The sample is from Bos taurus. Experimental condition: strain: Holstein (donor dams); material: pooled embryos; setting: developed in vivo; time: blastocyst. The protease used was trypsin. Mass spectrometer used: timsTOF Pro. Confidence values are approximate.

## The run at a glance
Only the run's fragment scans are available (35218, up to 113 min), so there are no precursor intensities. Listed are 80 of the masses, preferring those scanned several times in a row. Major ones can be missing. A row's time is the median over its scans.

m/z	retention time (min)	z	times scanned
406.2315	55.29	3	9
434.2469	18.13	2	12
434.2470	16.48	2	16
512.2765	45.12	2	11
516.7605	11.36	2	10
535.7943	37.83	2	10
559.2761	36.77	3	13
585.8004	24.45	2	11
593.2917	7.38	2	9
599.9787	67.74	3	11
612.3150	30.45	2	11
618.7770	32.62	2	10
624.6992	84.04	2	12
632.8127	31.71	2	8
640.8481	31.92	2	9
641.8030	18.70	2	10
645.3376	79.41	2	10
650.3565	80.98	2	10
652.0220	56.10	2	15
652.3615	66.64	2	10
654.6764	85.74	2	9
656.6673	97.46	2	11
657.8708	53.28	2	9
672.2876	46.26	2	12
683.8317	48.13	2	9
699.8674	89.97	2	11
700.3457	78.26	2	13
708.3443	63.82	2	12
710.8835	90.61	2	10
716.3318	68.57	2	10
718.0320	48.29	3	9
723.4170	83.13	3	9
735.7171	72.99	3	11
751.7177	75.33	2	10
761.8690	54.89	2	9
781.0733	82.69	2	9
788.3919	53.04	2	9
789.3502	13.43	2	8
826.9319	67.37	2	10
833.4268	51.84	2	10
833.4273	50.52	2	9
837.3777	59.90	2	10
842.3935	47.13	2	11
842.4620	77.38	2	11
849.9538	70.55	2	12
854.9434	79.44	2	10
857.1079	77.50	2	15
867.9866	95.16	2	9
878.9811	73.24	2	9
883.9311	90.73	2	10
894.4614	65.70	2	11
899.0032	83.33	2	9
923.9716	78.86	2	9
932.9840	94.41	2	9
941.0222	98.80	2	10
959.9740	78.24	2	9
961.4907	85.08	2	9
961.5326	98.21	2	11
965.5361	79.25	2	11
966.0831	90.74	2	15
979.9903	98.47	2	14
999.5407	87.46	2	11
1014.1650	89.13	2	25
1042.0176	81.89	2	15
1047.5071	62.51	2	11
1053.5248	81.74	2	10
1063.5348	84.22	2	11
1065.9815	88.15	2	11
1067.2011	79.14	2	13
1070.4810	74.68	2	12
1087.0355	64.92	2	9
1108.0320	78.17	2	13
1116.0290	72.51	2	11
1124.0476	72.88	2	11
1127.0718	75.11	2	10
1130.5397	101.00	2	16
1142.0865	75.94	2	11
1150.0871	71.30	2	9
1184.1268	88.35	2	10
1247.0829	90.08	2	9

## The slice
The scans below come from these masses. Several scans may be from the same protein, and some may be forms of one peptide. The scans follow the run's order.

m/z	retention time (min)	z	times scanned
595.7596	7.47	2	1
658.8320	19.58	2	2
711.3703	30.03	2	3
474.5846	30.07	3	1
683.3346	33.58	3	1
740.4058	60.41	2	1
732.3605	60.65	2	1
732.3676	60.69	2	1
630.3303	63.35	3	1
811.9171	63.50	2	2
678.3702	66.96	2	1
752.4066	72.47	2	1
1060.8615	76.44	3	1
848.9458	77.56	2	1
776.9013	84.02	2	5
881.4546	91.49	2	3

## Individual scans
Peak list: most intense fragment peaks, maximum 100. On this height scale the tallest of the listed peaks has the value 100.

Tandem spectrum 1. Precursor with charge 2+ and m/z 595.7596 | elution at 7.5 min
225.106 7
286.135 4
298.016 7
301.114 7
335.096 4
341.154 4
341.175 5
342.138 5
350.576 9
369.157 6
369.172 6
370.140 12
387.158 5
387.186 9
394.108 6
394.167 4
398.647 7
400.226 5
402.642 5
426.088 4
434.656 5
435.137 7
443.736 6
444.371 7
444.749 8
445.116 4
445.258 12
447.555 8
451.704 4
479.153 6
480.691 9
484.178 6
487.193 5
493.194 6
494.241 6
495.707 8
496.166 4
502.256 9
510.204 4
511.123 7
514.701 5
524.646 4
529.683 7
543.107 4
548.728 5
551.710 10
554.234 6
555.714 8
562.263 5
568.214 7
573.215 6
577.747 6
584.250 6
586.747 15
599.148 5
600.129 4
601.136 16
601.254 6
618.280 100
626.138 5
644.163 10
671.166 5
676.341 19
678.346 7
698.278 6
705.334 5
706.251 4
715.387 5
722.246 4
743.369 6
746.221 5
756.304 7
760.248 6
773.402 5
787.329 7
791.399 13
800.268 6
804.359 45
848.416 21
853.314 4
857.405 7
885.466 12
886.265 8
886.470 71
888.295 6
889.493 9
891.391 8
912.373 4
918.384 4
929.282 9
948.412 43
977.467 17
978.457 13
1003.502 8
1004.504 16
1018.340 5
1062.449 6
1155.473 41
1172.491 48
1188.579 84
Top hit: QNGSWGQEER
Conf.: almost certain
From: Galectin-4 (LGALS4, Q3T0D6)
Peak assignments:
m/z 387.16: b4+
m/z 394.17: y6-NH3++
m/z 601.25: y5-NH3+
m/z 618.28: y5+
m/z 787.33: y6-NH3+
m/z 804.36: y6+
m/z 891.39: y7+
m/z 948.41: y8+
m/z 1062.45: y9+

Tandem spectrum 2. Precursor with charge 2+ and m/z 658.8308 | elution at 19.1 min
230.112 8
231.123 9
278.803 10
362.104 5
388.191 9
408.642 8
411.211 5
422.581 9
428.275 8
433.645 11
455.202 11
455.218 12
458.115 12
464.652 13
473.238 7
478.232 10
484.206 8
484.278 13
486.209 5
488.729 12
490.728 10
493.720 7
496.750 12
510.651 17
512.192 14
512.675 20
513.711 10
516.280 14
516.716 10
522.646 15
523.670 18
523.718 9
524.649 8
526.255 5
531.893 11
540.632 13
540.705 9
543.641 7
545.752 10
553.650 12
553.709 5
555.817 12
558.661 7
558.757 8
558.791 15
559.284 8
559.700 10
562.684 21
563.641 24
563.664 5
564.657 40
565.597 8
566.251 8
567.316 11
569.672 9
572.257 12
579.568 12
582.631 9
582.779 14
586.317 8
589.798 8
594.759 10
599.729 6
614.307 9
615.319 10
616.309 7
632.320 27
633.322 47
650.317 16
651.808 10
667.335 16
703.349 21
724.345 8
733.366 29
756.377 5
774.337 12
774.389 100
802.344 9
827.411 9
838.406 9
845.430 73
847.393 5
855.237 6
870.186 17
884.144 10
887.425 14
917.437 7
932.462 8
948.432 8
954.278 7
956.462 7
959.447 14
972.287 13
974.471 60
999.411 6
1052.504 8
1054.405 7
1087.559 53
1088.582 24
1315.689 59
Top hit: TQLEAAAPESTAK
Conf.: almost certain
From: RING-type E3 ubiquitin-protein ligase PPIL2 (PPIL2, Q2T9V1)
Peak assignments:
m/z 230.11: b2+
m/z 455.22: b4-NH3+
m/z 526.26: b5-NH3+
m/z 586.32: a6+
m/z 614.31: b6+
m/z 632.32: y6+
m/z 650.32: precursor-NH3++
m/z 667.34: b7-H2O+
m/z 703.35: y7+
m/z 756.38: y8-H2O+
m/z 774.39: y8+
m/z 827.41: y9-H2O+
m/z 845.43: y9+
m/z 956.46: y10-H2O+
m/z 974.47: y10+
m/z 1087.56: y11+

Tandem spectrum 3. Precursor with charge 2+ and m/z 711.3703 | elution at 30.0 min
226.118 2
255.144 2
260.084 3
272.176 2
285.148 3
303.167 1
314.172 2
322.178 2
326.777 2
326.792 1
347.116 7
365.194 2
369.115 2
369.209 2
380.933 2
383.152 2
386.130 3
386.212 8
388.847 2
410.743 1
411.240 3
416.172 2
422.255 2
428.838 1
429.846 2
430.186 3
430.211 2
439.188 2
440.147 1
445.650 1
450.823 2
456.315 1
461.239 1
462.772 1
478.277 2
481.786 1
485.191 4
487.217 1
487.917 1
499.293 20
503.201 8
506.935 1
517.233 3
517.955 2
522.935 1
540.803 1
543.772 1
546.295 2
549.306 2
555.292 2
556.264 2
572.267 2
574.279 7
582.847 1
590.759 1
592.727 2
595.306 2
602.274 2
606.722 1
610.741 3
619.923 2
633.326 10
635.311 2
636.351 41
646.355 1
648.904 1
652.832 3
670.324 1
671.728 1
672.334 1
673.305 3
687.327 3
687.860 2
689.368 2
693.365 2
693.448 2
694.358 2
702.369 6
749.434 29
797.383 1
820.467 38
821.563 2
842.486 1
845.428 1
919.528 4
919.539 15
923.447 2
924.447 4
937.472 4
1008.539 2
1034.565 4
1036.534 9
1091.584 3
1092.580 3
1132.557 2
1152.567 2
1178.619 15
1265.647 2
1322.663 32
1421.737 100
Top hit: VGSSGDVALHINPR
Conf.: almost certain
From: Galectin-4 (LGALS4, Q3T0D6)
Peak assignments:
m/z 226.12: b3-H2O+
m/z 255.14: y2-NH3+
m/z 260.08: internal SGD
m/z 347.12: internal SSGD
m/z 386.21: y3+
m/z 410.74: y7++
m/z 485.19: b6-H2O+
m/z 499.29: y4+
m/z 503.20: b6+
m/z 546.30: y10++
m/z 574.28: a7+
m/z 602.27: b7+
m/z 633.33: y12++
m/z 636.35: y5+
m/z 652.83: y13-H2O++
m/z 673.31: b8+
m/z 702.37: precursor-H2O++
m/z 749.43: y6+
m/z 820.47: y7+
m/z 919.54: y8+
m/z 923.45: b10+
m/z 1008.54: a11+
m/z 1034.57: y9+
m/z 1036.53: b11+
m/z 1091.58: y10+
m/z 1092.58: y10+ isotope
m/z 1132.56: b12-H2O+
m/z 1178.62: y11+
m/z 1265.65: y12+
m/z 1322.66: y13+
m/z 1421.74: precursor+

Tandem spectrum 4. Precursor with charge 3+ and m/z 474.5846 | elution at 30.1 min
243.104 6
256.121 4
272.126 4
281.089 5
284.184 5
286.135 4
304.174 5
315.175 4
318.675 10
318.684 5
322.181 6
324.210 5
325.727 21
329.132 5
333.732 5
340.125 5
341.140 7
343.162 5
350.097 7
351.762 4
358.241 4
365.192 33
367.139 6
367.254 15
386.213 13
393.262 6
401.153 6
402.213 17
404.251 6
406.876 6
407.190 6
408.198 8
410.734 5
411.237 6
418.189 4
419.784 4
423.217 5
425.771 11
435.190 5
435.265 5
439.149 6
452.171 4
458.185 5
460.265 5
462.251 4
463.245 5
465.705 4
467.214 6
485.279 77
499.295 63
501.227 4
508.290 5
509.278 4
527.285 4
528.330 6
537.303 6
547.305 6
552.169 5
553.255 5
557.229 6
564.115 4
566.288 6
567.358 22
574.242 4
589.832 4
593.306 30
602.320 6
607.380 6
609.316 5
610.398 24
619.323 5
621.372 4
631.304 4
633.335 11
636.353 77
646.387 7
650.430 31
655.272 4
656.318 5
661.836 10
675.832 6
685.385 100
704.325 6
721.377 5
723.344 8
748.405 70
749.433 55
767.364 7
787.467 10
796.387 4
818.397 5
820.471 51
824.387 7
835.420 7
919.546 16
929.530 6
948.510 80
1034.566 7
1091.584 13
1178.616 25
The same neutral mass as scan 3, in a different charge state and at about the same time. Recurring here: that scan's y6+, y7+, y7++, y8+, y9+, y10+, y11+ and y12++.
Top hit: VGSSGDVALHINPR
Conf.: almost certain
From: Galectin-4 (LGALS4, Q3T0D6)
Peak assignments:
m/z 286.14: internal DVA
m/z 318.68: y5++
m/z 343.16: internal GDVA
m/z 365.19: internal HIN
m/z 386.21: y3+
m/z 410.73: y7++
m/z 435.27: internal ALHI
m/z 460.27: y8++
m/z 499.30: y4+
m/z 509.28: y9-NH3++
m/z 537.30: y10-H2O++
m/z 619.32: y5-NH3+
m/z 633.34: y12++
m/z 636.35: y5+
m/z 661.84: y13++
m/z 749.43: y6+
m/z 820.47: y7+
m/z 919.55: y8+
m/z 1034.57: y9+
m/z 1091.58: y10+
m/z 1178.62: y11+

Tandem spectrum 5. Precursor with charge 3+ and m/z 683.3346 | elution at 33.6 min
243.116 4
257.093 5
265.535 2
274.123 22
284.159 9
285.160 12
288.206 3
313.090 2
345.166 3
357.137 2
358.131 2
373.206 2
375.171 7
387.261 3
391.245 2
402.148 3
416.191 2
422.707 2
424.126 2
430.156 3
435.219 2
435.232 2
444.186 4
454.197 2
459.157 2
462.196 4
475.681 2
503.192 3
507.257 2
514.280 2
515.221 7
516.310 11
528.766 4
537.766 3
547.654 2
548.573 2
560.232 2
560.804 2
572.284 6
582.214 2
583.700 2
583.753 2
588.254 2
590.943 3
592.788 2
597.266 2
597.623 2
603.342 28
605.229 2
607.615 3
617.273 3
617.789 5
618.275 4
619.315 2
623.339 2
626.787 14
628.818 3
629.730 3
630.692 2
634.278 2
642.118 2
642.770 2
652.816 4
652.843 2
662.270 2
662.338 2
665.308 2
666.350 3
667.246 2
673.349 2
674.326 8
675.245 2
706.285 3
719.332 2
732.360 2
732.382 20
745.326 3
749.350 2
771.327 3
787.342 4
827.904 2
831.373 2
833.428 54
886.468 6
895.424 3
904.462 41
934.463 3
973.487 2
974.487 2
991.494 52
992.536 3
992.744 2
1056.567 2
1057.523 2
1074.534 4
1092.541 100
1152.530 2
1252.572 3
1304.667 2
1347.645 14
Top hit: not identified

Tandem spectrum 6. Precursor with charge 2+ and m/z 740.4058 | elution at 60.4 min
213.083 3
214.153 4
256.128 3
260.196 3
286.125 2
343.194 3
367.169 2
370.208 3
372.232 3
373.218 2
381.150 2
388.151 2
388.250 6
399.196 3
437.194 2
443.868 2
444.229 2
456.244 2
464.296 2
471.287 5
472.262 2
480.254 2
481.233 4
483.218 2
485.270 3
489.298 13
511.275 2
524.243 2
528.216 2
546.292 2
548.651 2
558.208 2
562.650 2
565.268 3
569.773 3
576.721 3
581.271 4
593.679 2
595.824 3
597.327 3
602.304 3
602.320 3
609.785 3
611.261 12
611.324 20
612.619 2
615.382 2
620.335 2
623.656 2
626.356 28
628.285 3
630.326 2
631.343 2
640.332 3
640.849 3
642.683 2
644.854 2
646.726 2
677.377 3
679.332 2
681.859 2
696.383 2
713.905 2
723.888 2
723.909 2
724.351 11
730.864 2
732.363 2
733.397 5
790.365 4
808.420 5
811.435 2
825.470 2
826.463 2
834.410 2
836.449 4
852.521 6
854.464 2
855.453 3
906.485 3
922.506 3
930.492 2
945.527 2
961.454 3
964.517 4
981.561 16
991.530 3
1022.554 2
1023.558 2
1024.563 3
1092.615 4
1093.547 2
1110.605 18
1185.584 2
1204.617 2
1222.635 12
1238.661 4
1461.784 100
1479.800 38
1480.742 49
Top hit: QLQEELLHTQLK
Conf.: almost certain
From: Dynamin-like GTPase OPA1, mitochondrial (OPA1, A0A3Q1LJL3)
Peak assignments:
m/z 214.15: a2+
m/z 260.20: y2+
m/z 343.19: internal TQL
m/z 367.17: internal HTQ
m/z 370.21: b3+
m/z 388.25: y3+
m/z 471.29: y4-H2O+
m/z 480.25: internal LHTQ
m/z 481.23: b4-H2O+
m/z 489.30: y4+
m/z 602.30: b10-NH3++
m/z 611.26: b5-NH3+
m/z 611.32: y10-NH3++
m/z 626.36: y5+
m/z 628.29: b5+
m/z 724.35: b6-NH3+
m/z 826.46: a7+
m/z 836.45: b7-H2O+
m/z 852.52: y7+
m/z 854.46: b7+
m/z 981.56: y8+
m/z 1110.61: y9+
m/z 1238.66: y10+
m/z 1479.80: precursor+

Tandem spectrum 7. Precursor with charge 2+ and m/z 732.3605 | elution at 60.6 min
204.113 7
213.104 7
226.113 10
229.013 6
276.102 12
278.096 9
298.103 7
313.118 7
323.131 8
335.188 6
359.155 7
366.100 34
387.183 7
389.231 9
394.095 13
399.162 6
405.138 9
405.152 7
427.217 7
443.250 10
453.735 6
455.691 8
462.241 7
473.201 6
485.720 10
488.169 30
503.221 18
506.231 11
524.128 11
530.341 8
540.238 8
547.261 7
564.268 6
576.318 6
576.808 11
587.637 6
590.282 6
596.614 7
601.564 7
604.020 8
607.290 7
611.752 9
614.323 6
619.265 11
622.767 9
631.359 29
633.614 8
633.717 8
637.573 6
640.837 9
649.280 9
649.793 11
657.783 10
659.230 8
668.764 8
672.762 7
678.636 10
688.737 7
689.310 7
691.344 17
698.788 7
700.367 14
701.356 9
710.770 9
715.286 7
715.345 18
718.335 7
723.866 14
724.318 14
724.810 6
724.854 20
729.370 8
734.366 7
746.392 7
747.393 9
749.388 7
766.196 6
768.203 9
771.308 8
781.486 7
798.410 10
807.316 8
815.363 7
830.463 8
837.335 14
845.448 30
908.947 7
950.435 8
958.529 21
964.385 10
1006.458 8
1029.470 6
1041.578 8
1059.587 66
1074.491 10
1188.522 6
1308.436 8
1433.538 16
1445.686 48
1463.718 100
Top hit: M[+15.9949]QETLVDLELEK
Conf.: almost certain
From: Mitotic spindle assembly checkpoint protein MAD1 (MAD1L1, A0A3Q1MWV1)
Peak assignments:
m/z 276.10: b2+
m/z 389.23: y3+
m/z 405.14: b3+
m/z 488.17: b4-H2O+
m/z 614.32: y5-NH3+
m/z 619.27: b5+
m/z 631.36: y5+
m/z 718.34: b6+
m/z 729.37: y6-NH3+
m/z 746.39: y6+
m/z 815.36: b7-H2O+
m/z 845.45: y7+
m/z 958.53: y8+
m/z 1041.58: y9-H2O+
m/z 1059.59: y9+
m/z 1463.72: precursor+

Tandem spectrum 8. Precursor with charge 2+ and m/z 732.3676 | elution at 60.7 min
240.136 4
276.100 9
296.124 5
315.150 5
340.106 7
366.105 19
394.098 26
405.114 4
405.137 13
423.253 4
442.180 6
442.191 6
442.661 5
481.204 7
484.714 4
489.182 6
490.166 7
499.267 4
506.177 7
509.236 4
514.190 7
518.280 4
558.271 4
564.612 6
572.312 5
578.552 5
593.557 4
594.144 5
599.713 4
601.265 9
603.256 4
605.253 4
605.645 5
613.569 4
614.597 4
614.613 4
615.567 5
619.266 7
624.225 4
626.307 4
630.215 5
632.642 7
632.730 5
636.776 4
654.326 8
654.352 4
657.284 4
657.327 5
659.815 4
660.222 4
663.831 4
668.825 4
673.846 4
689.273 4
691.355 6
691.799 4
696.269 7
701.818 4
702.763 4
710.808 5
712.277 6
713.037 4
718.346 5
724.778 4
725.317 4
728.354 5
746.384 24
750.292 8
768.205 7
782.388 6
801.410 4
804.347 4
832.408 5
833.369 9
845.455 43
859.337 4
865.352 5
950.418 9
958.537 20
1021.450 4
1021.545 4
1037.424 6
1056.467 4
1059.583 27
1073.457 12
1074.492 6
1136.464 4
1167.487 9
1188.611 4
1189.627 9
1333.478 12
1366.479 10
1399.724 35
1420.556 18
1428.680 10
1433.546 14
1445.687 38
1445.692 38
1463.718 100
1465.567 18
Same precursor as scan 7 and at about the same time. Recurring here: that scan's b2+, b3+, b5+, b6+, y6+, y7+, y8+ and y9+.
Top hit: M[+15.9949]QETLVDLELEK
Conf.: almost certain
From: Mitotic spindle assembly checkpoint protein MAD1 (MAD1L1, A0A3Q1MWV1)
Peak assignments:
m/z 276.10: b2+
m/z 405.14: b3+
m/z 442.19: b4-CH4SO+
m/z 518.28: y4+
m/z 601.27: b5-H2O+
m/z 619.27: b5+
m/z 718.35: b6+
m/z 746.38: y6+
m/z 833.37: b7+
m/z 845.46: y7+
m/z 958.54: y8+
m/z 1059.58: y9+
m/z 1188.61: y10+
m/z 1463.72: precursor+

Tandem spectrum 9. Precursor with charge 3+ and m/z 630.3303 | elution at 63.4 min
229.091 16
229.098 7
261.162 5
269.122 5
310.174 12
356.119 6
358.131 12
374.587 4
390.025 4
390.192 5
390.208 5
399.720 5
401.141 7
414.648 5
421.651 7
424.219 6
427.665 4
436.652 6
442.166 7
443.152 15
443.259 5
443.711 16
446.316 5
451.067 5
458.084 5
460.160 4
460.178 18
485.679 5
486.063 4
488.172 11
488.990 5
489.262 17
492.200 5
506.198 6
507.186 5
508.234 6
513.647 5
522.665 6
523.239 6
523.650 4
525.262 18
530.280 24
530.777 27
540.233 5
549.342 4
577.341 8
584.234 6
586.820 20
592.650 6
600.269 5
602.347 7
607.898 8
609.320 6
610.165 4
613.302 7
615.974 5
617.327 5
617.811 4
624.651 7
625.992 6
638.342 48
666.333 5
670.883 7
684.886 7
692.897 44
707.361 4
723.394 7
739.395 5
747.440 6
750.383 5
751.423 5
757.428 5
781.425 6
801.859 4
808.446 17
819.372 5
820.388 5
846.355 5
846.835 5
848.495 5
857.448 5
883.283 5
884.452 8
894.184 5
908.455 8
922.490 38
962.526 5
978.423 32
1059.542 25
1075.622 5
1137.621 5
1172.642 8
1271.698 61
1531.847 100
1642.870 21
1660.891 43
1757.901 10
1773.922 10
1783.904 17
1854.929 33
Top hit: NNEFIVIHNGIITNYK
Conf.: almost certain
From: Glutamine--fructose-6-phosphate aminotransferase [isomerizing] 1 (GFPT1, A0AAA9STY1)
Peak assignments:
m/z 229.09: b2+
m/z 310.17: y2+
m/z 358.13: b3+
m/z 424.22: y3+
m/z 488.17: b4-NH3+
m/z 508.23: y4-NH3+
m/z 525.26: y4+
m/z 530.28: y9++
m/z 530.78: y9++ isotope
m/z 586.82: y10++
m/z 600.27: b5-H2O+
m/z 617.33: b11-H2O++
m/z 617.81: b11-NH3++
m/z 624.65: precursor-NH3+++
m/z 638.34: y5+
m/z 692.90: y12++
m/z 751.42: y6+
m/z 757.43: y13-H2O++
m/z 808.45: y7+
m/z 922.49: y8+
m/z 1059.54: y9+
m/z 1172.64: y10+
m/z 1271.70: y11+
m/z 1531.85: y13+
m/z 1642.87: y14-H2O+
m/z 1660.89: y14+
m/z 1757.90: y15-NH3+

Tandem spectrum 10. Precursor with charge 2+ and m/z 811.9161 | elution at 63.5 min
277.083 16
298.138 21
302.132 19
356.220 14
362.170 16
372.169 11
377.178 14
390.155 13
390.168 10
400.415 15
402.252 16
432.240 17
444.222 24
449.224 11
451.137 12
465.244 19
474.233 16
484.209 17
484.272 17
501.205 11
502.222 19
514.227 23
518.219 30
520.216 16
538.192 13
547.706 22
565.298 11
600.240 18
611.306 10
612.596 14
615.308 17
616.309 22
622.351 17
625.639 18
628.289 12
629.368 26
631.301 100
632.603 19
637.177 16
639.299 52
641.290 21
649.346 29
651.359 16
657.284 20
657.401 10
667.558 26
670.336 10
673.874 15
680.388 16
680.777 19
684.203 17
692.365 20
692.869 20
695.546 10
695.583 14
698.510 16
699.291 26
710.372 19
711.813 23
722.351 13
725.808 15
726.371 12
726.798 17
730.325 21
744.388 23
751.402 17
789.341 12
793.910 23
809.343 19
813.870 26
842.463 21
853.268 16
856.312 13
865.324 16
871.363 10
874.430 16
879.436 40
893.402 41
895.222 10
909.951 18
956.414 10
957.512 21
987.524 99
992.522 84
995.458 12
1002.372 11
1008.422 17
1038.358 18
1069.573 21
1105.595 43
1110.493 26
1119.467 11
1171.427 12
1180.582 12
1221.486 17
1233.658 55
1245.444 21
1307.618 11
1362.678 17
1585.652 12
Top hit: M[+15.9949]EIQLLETSLSTNK
Conf.: almost certain
From: Angiopoietin-4 (ANGPT4, Q24K15)
Peak assignments:
m/z 277.08: b2+
m/z 362.17: a3+
m/z 390.17: b3+
m/z 449.22: y4+
m/z 484.27: internal EIQL
m/z 501.21: b4-NH3+
m/z 518.22: b4+
m/z 631.30: b5+
m/z 649.35: y6+
m/z 673.87: y12++
m/z 680.39: b6-CH4SO+
m/z 726.37: b6-H2O+
m/z 744.39: b6+
m/z 879.44: y8+
m/z 992.52: y9+
m/z 1105.60: y10+
m/z 1233.66: y11+
m/z 1362.68: b12+

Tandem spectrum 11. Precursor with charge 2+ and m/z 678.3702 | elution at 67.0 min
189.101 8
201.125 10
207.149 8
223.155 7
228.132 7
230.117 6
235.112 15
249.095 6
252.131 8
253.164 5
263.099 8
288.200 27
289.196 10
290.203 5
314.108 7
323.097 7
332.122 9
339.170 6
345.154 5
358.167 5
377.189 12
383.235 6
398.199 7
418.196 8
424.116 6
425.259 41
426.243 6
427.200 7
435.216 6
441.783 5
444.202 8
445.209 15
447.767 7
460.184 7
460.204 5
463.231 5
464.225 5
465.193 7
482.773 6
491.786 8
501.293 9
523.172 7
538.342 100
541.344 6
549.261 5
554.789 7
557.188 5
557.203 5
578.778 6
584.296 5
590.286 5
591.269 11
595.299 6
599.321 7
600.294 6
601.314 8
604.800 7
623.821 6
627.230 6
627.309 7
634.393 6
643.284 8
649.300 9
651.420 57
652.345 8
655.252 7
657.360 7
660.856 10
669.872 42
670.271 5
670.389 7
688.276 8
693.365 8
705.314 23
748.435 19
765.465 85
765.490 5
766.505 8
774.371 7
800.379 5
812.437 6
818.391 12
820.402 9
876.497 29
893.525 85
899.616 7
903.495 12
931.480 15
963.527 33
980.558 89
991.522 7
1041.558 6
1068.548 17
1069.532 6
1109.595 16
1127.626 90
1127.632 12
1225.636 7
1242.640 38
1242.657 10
Top hit: LDFSQNLLHIR
Conf.: almost certain
From: Glycosylated lysosomal membrane protein (GLMP, Q0P5L7)
Peak assignments:
m/z 201.13: a2+
m/z 228.13: internal NL
m/z 263.10: internal DF
m/z 288.20: y2+
m/z 358.17: b3-H2O+
m/z 383.24: y6++
m/z 425.26: y3+
m/z 445.21: b4-H2O+
m/z 538.34: y4+
m/z 591.27: b5+
m/z 634.39: y5-NH3+
m/z 651.42: y5+
m/z 705.31: b6+
m/z 748.44: y6-NH3+
m/z 765.47: y6+
m/z 800.38: b7-H2O+
m/z 818.39: b7+
m/z 876.50: y7-NH3+
m/z 893.53: y7+
m/z 931.48: b8+
m/z 963.53: y8-NH3+
m/z 980.56: y8+
m/z 1068.55: b9+
m/z 1109.60: y9-H2O+
m/z 1127.63: y9+
m/z 1225.64: y10-NH3+
m/z 1242.66: y10+

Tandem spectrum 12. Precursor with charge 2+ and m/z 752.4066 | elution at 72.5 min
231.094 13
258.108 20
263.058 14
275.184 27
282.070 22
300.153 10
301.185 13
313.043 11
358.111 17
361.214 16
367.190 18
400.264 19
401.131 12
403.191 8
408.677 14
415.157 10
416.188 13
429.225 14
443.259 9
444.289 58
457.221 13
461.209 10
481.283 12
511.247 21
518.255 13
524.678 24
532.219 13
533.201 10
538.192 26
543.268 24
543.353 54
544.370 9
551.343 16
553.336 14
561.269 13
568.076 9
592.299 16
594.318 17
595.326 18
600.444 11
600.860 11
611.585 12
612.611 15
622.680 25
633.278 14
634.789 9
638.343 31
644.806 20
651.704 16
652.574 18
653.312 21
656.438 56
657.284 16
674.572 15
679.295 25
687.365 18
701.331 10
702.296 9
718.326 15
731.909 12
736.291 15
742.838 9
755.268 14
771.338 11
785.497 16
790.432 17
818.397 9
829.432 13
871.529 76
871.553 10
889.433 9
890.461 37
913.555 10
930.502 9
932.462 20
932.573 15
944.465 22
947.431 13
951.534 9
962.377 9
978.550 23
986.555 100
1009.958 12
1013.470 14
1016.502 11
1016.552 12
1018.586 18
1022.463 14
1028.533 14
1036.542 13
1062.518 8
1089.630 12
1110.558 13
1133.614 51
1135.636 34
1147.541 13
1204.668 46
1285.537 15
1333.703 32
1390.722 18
Top hit: LGEAFDSQLVIGVR
Conf.: almost certain
From: Cullin-5 (CUL5, A0A3Q1MXH0)
Peak assignments:
m/z 258.11: internal GEA
m/z 300.15: b3+
m/z 444.29: y4+
m/z 518.26: b5+
m/z 543.35: y5+
m/z 594.32: y11-NH3++
m/z 633.28: b6+
m/z 656.44: y6+
m/z 702.30: b7-H2O+
m/z 871.53: y8+
m/z 986.56: y9+
m/z 1133.61: y10+
m/z 1204.67: y11+
m/z 1333.70: y12+
m/z 1390.72: y13+

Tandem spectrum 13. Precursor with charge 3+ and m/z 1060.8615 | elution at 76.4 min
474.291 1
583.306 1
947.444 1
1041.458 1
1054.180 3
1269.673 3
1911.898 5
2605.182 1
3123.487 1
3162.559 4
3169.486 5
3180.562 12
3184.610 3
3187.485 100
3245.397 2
Top hit: VSTHVIENIYLPAAQTM[+15.9949]NSGTFNTTVDIK
Conf.: about even
From: Dynamin-like GTPase OPA1, mitochondrial (OPA1, A0A3Q1LJL3), if the peptide is right
Peak assignments:
m/z 474.29: y4+
m/z 947.44: y18-H2O++
m/z 1269.67: b11+
m/z 1911.90: y18+

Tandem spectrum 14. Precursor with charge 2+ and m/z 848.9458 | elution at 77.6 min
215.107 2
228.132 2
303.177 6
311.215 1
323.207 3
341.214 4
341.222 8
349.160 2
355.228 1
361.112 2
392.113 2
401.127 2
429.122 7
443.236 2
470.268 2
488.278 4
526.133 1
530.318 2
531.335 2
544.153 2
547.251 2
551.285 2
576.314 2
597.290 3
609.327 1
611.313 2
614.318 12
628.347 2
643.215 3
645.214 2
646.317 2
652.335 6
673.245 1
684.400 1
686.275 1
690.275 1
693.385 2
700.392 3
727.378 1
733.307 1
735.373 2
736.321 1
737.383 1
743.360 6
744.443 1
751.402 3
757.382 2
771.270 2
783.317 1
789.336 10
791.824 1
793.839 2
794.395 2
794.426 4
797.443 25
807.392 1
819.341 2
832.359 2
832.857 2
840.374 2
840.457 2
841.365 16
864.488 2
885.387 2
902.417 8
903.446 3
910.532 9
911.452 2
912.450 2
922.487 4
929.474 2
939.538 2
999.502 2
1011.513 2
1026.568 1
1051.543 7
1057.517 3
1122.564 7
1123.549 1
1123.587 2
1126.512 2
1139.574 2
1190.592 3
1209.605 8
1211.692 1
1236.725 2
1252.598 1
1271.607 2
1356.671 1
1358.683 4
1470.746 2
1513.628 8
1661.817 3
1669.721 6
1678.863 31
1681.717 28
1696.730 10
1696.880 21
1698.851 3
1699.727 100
Top hit: QVIFSAEQTYELLR
Conf.: highly likely
From: Nuclear pore complex protein Nup85 (NUP85, Q3ZC98)
Peak assignments:
m/z 228.13: b2+
m/z 323.21: b3-H2O+
m/z 341.22: b3+
m/z 470.27: b4-H2O+
m/z 488.28: b4+
m/z 530.32: y4+
m/z 628.35: b6-H2O+
m/z 693.39: y5+
m/z 735.37: y12++
m/z 757.38: b7-H2O+
m/z 794.43: y6+
m/z 903.45: b8+
m/z 922.49: y7+
m/z 1051.54: y8+
m/z 1122.56: y9+
m/z 1209.61: y10+
m/z 1356.67: y11+
m/z 1696.88: precursor+
Another precursor seems to contribute: DM[+15.9949]EALNVLPPDVLTR, charge 2, m/z 849.93; its peaks: y6+ 700.39, b7+ 789.34, y7+ 797.44, b8+ 902.42

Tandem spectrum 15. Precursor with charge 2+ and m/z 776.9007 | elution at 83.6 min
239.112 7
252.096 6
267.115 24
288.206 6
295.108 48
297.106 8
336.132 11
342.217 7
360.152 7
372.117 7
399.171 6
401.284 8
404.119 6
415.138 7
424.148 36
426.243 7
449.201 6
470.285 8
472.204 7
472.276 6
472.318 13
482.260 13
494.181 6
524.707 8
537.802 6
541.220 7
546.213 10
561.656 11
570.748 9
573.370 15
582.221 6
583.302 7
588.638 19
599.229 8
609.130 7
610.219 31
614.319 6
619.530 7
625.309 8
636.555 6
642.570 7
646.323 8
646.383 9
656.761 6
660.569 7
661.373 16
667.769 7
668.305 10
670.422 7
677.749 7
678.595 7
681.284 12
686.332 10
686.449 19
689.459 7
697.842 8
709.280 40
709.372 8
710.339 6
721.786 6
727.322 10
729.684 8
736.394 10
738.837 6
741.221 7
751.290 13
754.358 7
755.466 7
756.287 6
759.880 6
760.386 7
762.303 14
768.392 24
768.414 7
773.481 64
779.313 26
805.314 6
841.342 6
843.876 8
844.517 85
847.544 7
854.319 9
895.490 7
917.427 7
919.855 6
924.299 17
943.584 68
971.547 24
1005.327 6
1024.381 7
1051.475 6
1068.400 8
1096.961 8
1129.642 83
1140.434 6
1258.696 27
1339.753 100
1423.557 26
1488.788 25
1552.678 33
Top hit: M[+15.9949]FEGEVASLTAILR
Conf.: almost certain
From: protein-ribulosamine 3-kinase (FN3KRP, Q0P592)
Peak assignments:
m/z 267.12: a2+
m/z 288.21: y2+
m/z 295.11: b2+
m/z 360.15: b3-CH4SO+
m/z 401.28: y3+
m/z 424.15: b3+
m/z 472.32: y4+
m/z 546.21: b5-CH4SO+
m/z 573.37: y5+
m/z 582.22: a5+
m/z 610.22: b5+
m/z 681.28: a6+
m/z 686.45: y6+
m/z 709.28: b6+
m/z 755.47: y7-H2O+
m/z 762.30: b7-H2O+
m/z 768.39: precursor-NH3++
m/z 773.48: y7+
m/z 844.52: y8+
m/z 943.58: y9+
m/z 1129.64: y11+
m/z 1258.70: y12+
Another precursor seems to contribute: DVPLGTPLC[+57.0215]IIVEK, charge 2, m/z 777.43; its peaks: b5+ 482.26, b6+ 583.30, y8+ 971.55, y12+ 1339.75

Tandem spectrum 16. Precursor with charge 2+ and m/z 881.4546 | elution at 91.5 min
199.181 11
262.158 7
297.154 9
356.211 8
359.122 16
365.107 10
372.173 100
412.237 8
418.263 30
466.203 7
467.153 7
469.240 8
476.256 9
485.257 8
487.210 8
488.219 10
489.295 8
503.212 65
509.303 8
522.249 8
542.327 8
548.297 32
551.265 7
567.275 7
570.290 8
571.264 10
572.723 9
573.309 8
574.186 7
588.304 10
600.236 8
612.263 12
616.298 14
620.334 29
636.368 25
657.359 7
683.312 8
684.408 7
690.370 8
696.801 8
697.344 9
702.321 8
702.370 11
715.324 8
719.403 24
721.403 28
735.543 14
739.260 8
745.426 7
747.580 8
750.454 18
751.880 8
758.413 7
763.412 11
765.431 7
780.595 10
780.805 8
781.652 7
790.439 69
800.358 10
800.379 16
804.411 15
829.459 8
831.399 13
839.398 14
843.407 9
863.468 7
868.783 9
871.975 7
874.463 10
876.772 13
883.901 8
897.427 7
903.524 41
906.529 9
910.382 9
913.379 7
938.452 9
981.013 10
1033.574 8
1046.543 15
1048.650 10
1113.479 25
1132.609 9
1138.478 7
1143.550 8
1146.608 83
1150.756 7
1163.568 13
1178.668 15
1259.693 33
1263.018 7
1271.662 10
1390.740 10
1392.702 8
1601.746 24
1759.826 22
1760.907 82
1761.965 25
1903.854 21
Top hit: LEEMINELAVAMTAVK
Conf.: almost certain
From: RNP24 (TMED2, C3V9V7)
Peak assignments:
m/z 372.17: b3+
m/z 418.26: y4+
m/z 503.21: b4+
m/z 588.30: a5+
m/z 616.30: b5+
m/z 620.33: y6+
m/z 719.40: y7+
m/z 751.88: y14-NH3++
m/z 790.44: y8+
m/z 903.52: y9+
m/z 1146.61: y11+
m/z 1259.69: y12+
m/z 1390.74: y13+

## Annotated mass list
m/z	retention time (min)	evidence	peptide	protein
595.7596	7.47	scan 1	QNGSWGQEER	LGALS4
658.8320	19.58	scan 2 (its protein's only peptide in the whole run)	TQLEAAAPESTAK	PPIL2 (rests on one peptide)
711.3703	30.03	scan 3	VGSSGDVALHINPR	LGALS4
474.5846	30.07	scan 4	VGSSGDVALHINPR	LGALS4
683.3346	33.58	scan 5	unknown	-
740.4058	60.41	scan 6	QLQEELLHTQLK	OPA1
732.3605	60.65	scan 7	M[+15.9949]QETLVDLELEK	MAD1L1
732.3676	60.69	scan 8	M[+15.9949]QETLVDLELEK	MAD1L1
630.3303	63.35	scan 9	NNEFIVIHNGIITNYK	GFPT1
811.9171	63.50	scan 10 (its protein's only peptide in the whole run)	M[+15.9949]EIQLLETSLSTNK	ANGPT4 (rests on one peptide)
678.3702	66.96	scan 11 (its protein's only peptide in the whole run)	LDFSQNLLHIR	GLMP (rests on one peptide)
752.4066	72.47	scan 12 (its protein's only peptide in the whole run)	LGEAFDSQLVIGVR	CUL5 (rests on one peptide)
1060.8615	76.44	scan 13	VSTHVIENIYLPAAQTM[+15.9949]NSGTFNTTVDIK (uncertain)	OPA1, if the peptide is right
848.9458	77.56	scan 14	QVIFSAEQTYELLR	NUP85
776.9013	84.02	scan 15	M[+15.9949]FEGEVASLTAILR	FN3KRP
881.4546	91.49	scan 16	LEEMINELAVAMTAVK	TMED2

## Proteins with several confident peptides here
- Scans 1, 3 and 4: 2 peptides of Galectin-4 (LGALS4, Q3T0D6). These scans cover residues 80-89 and 236-249 of its 332 residues.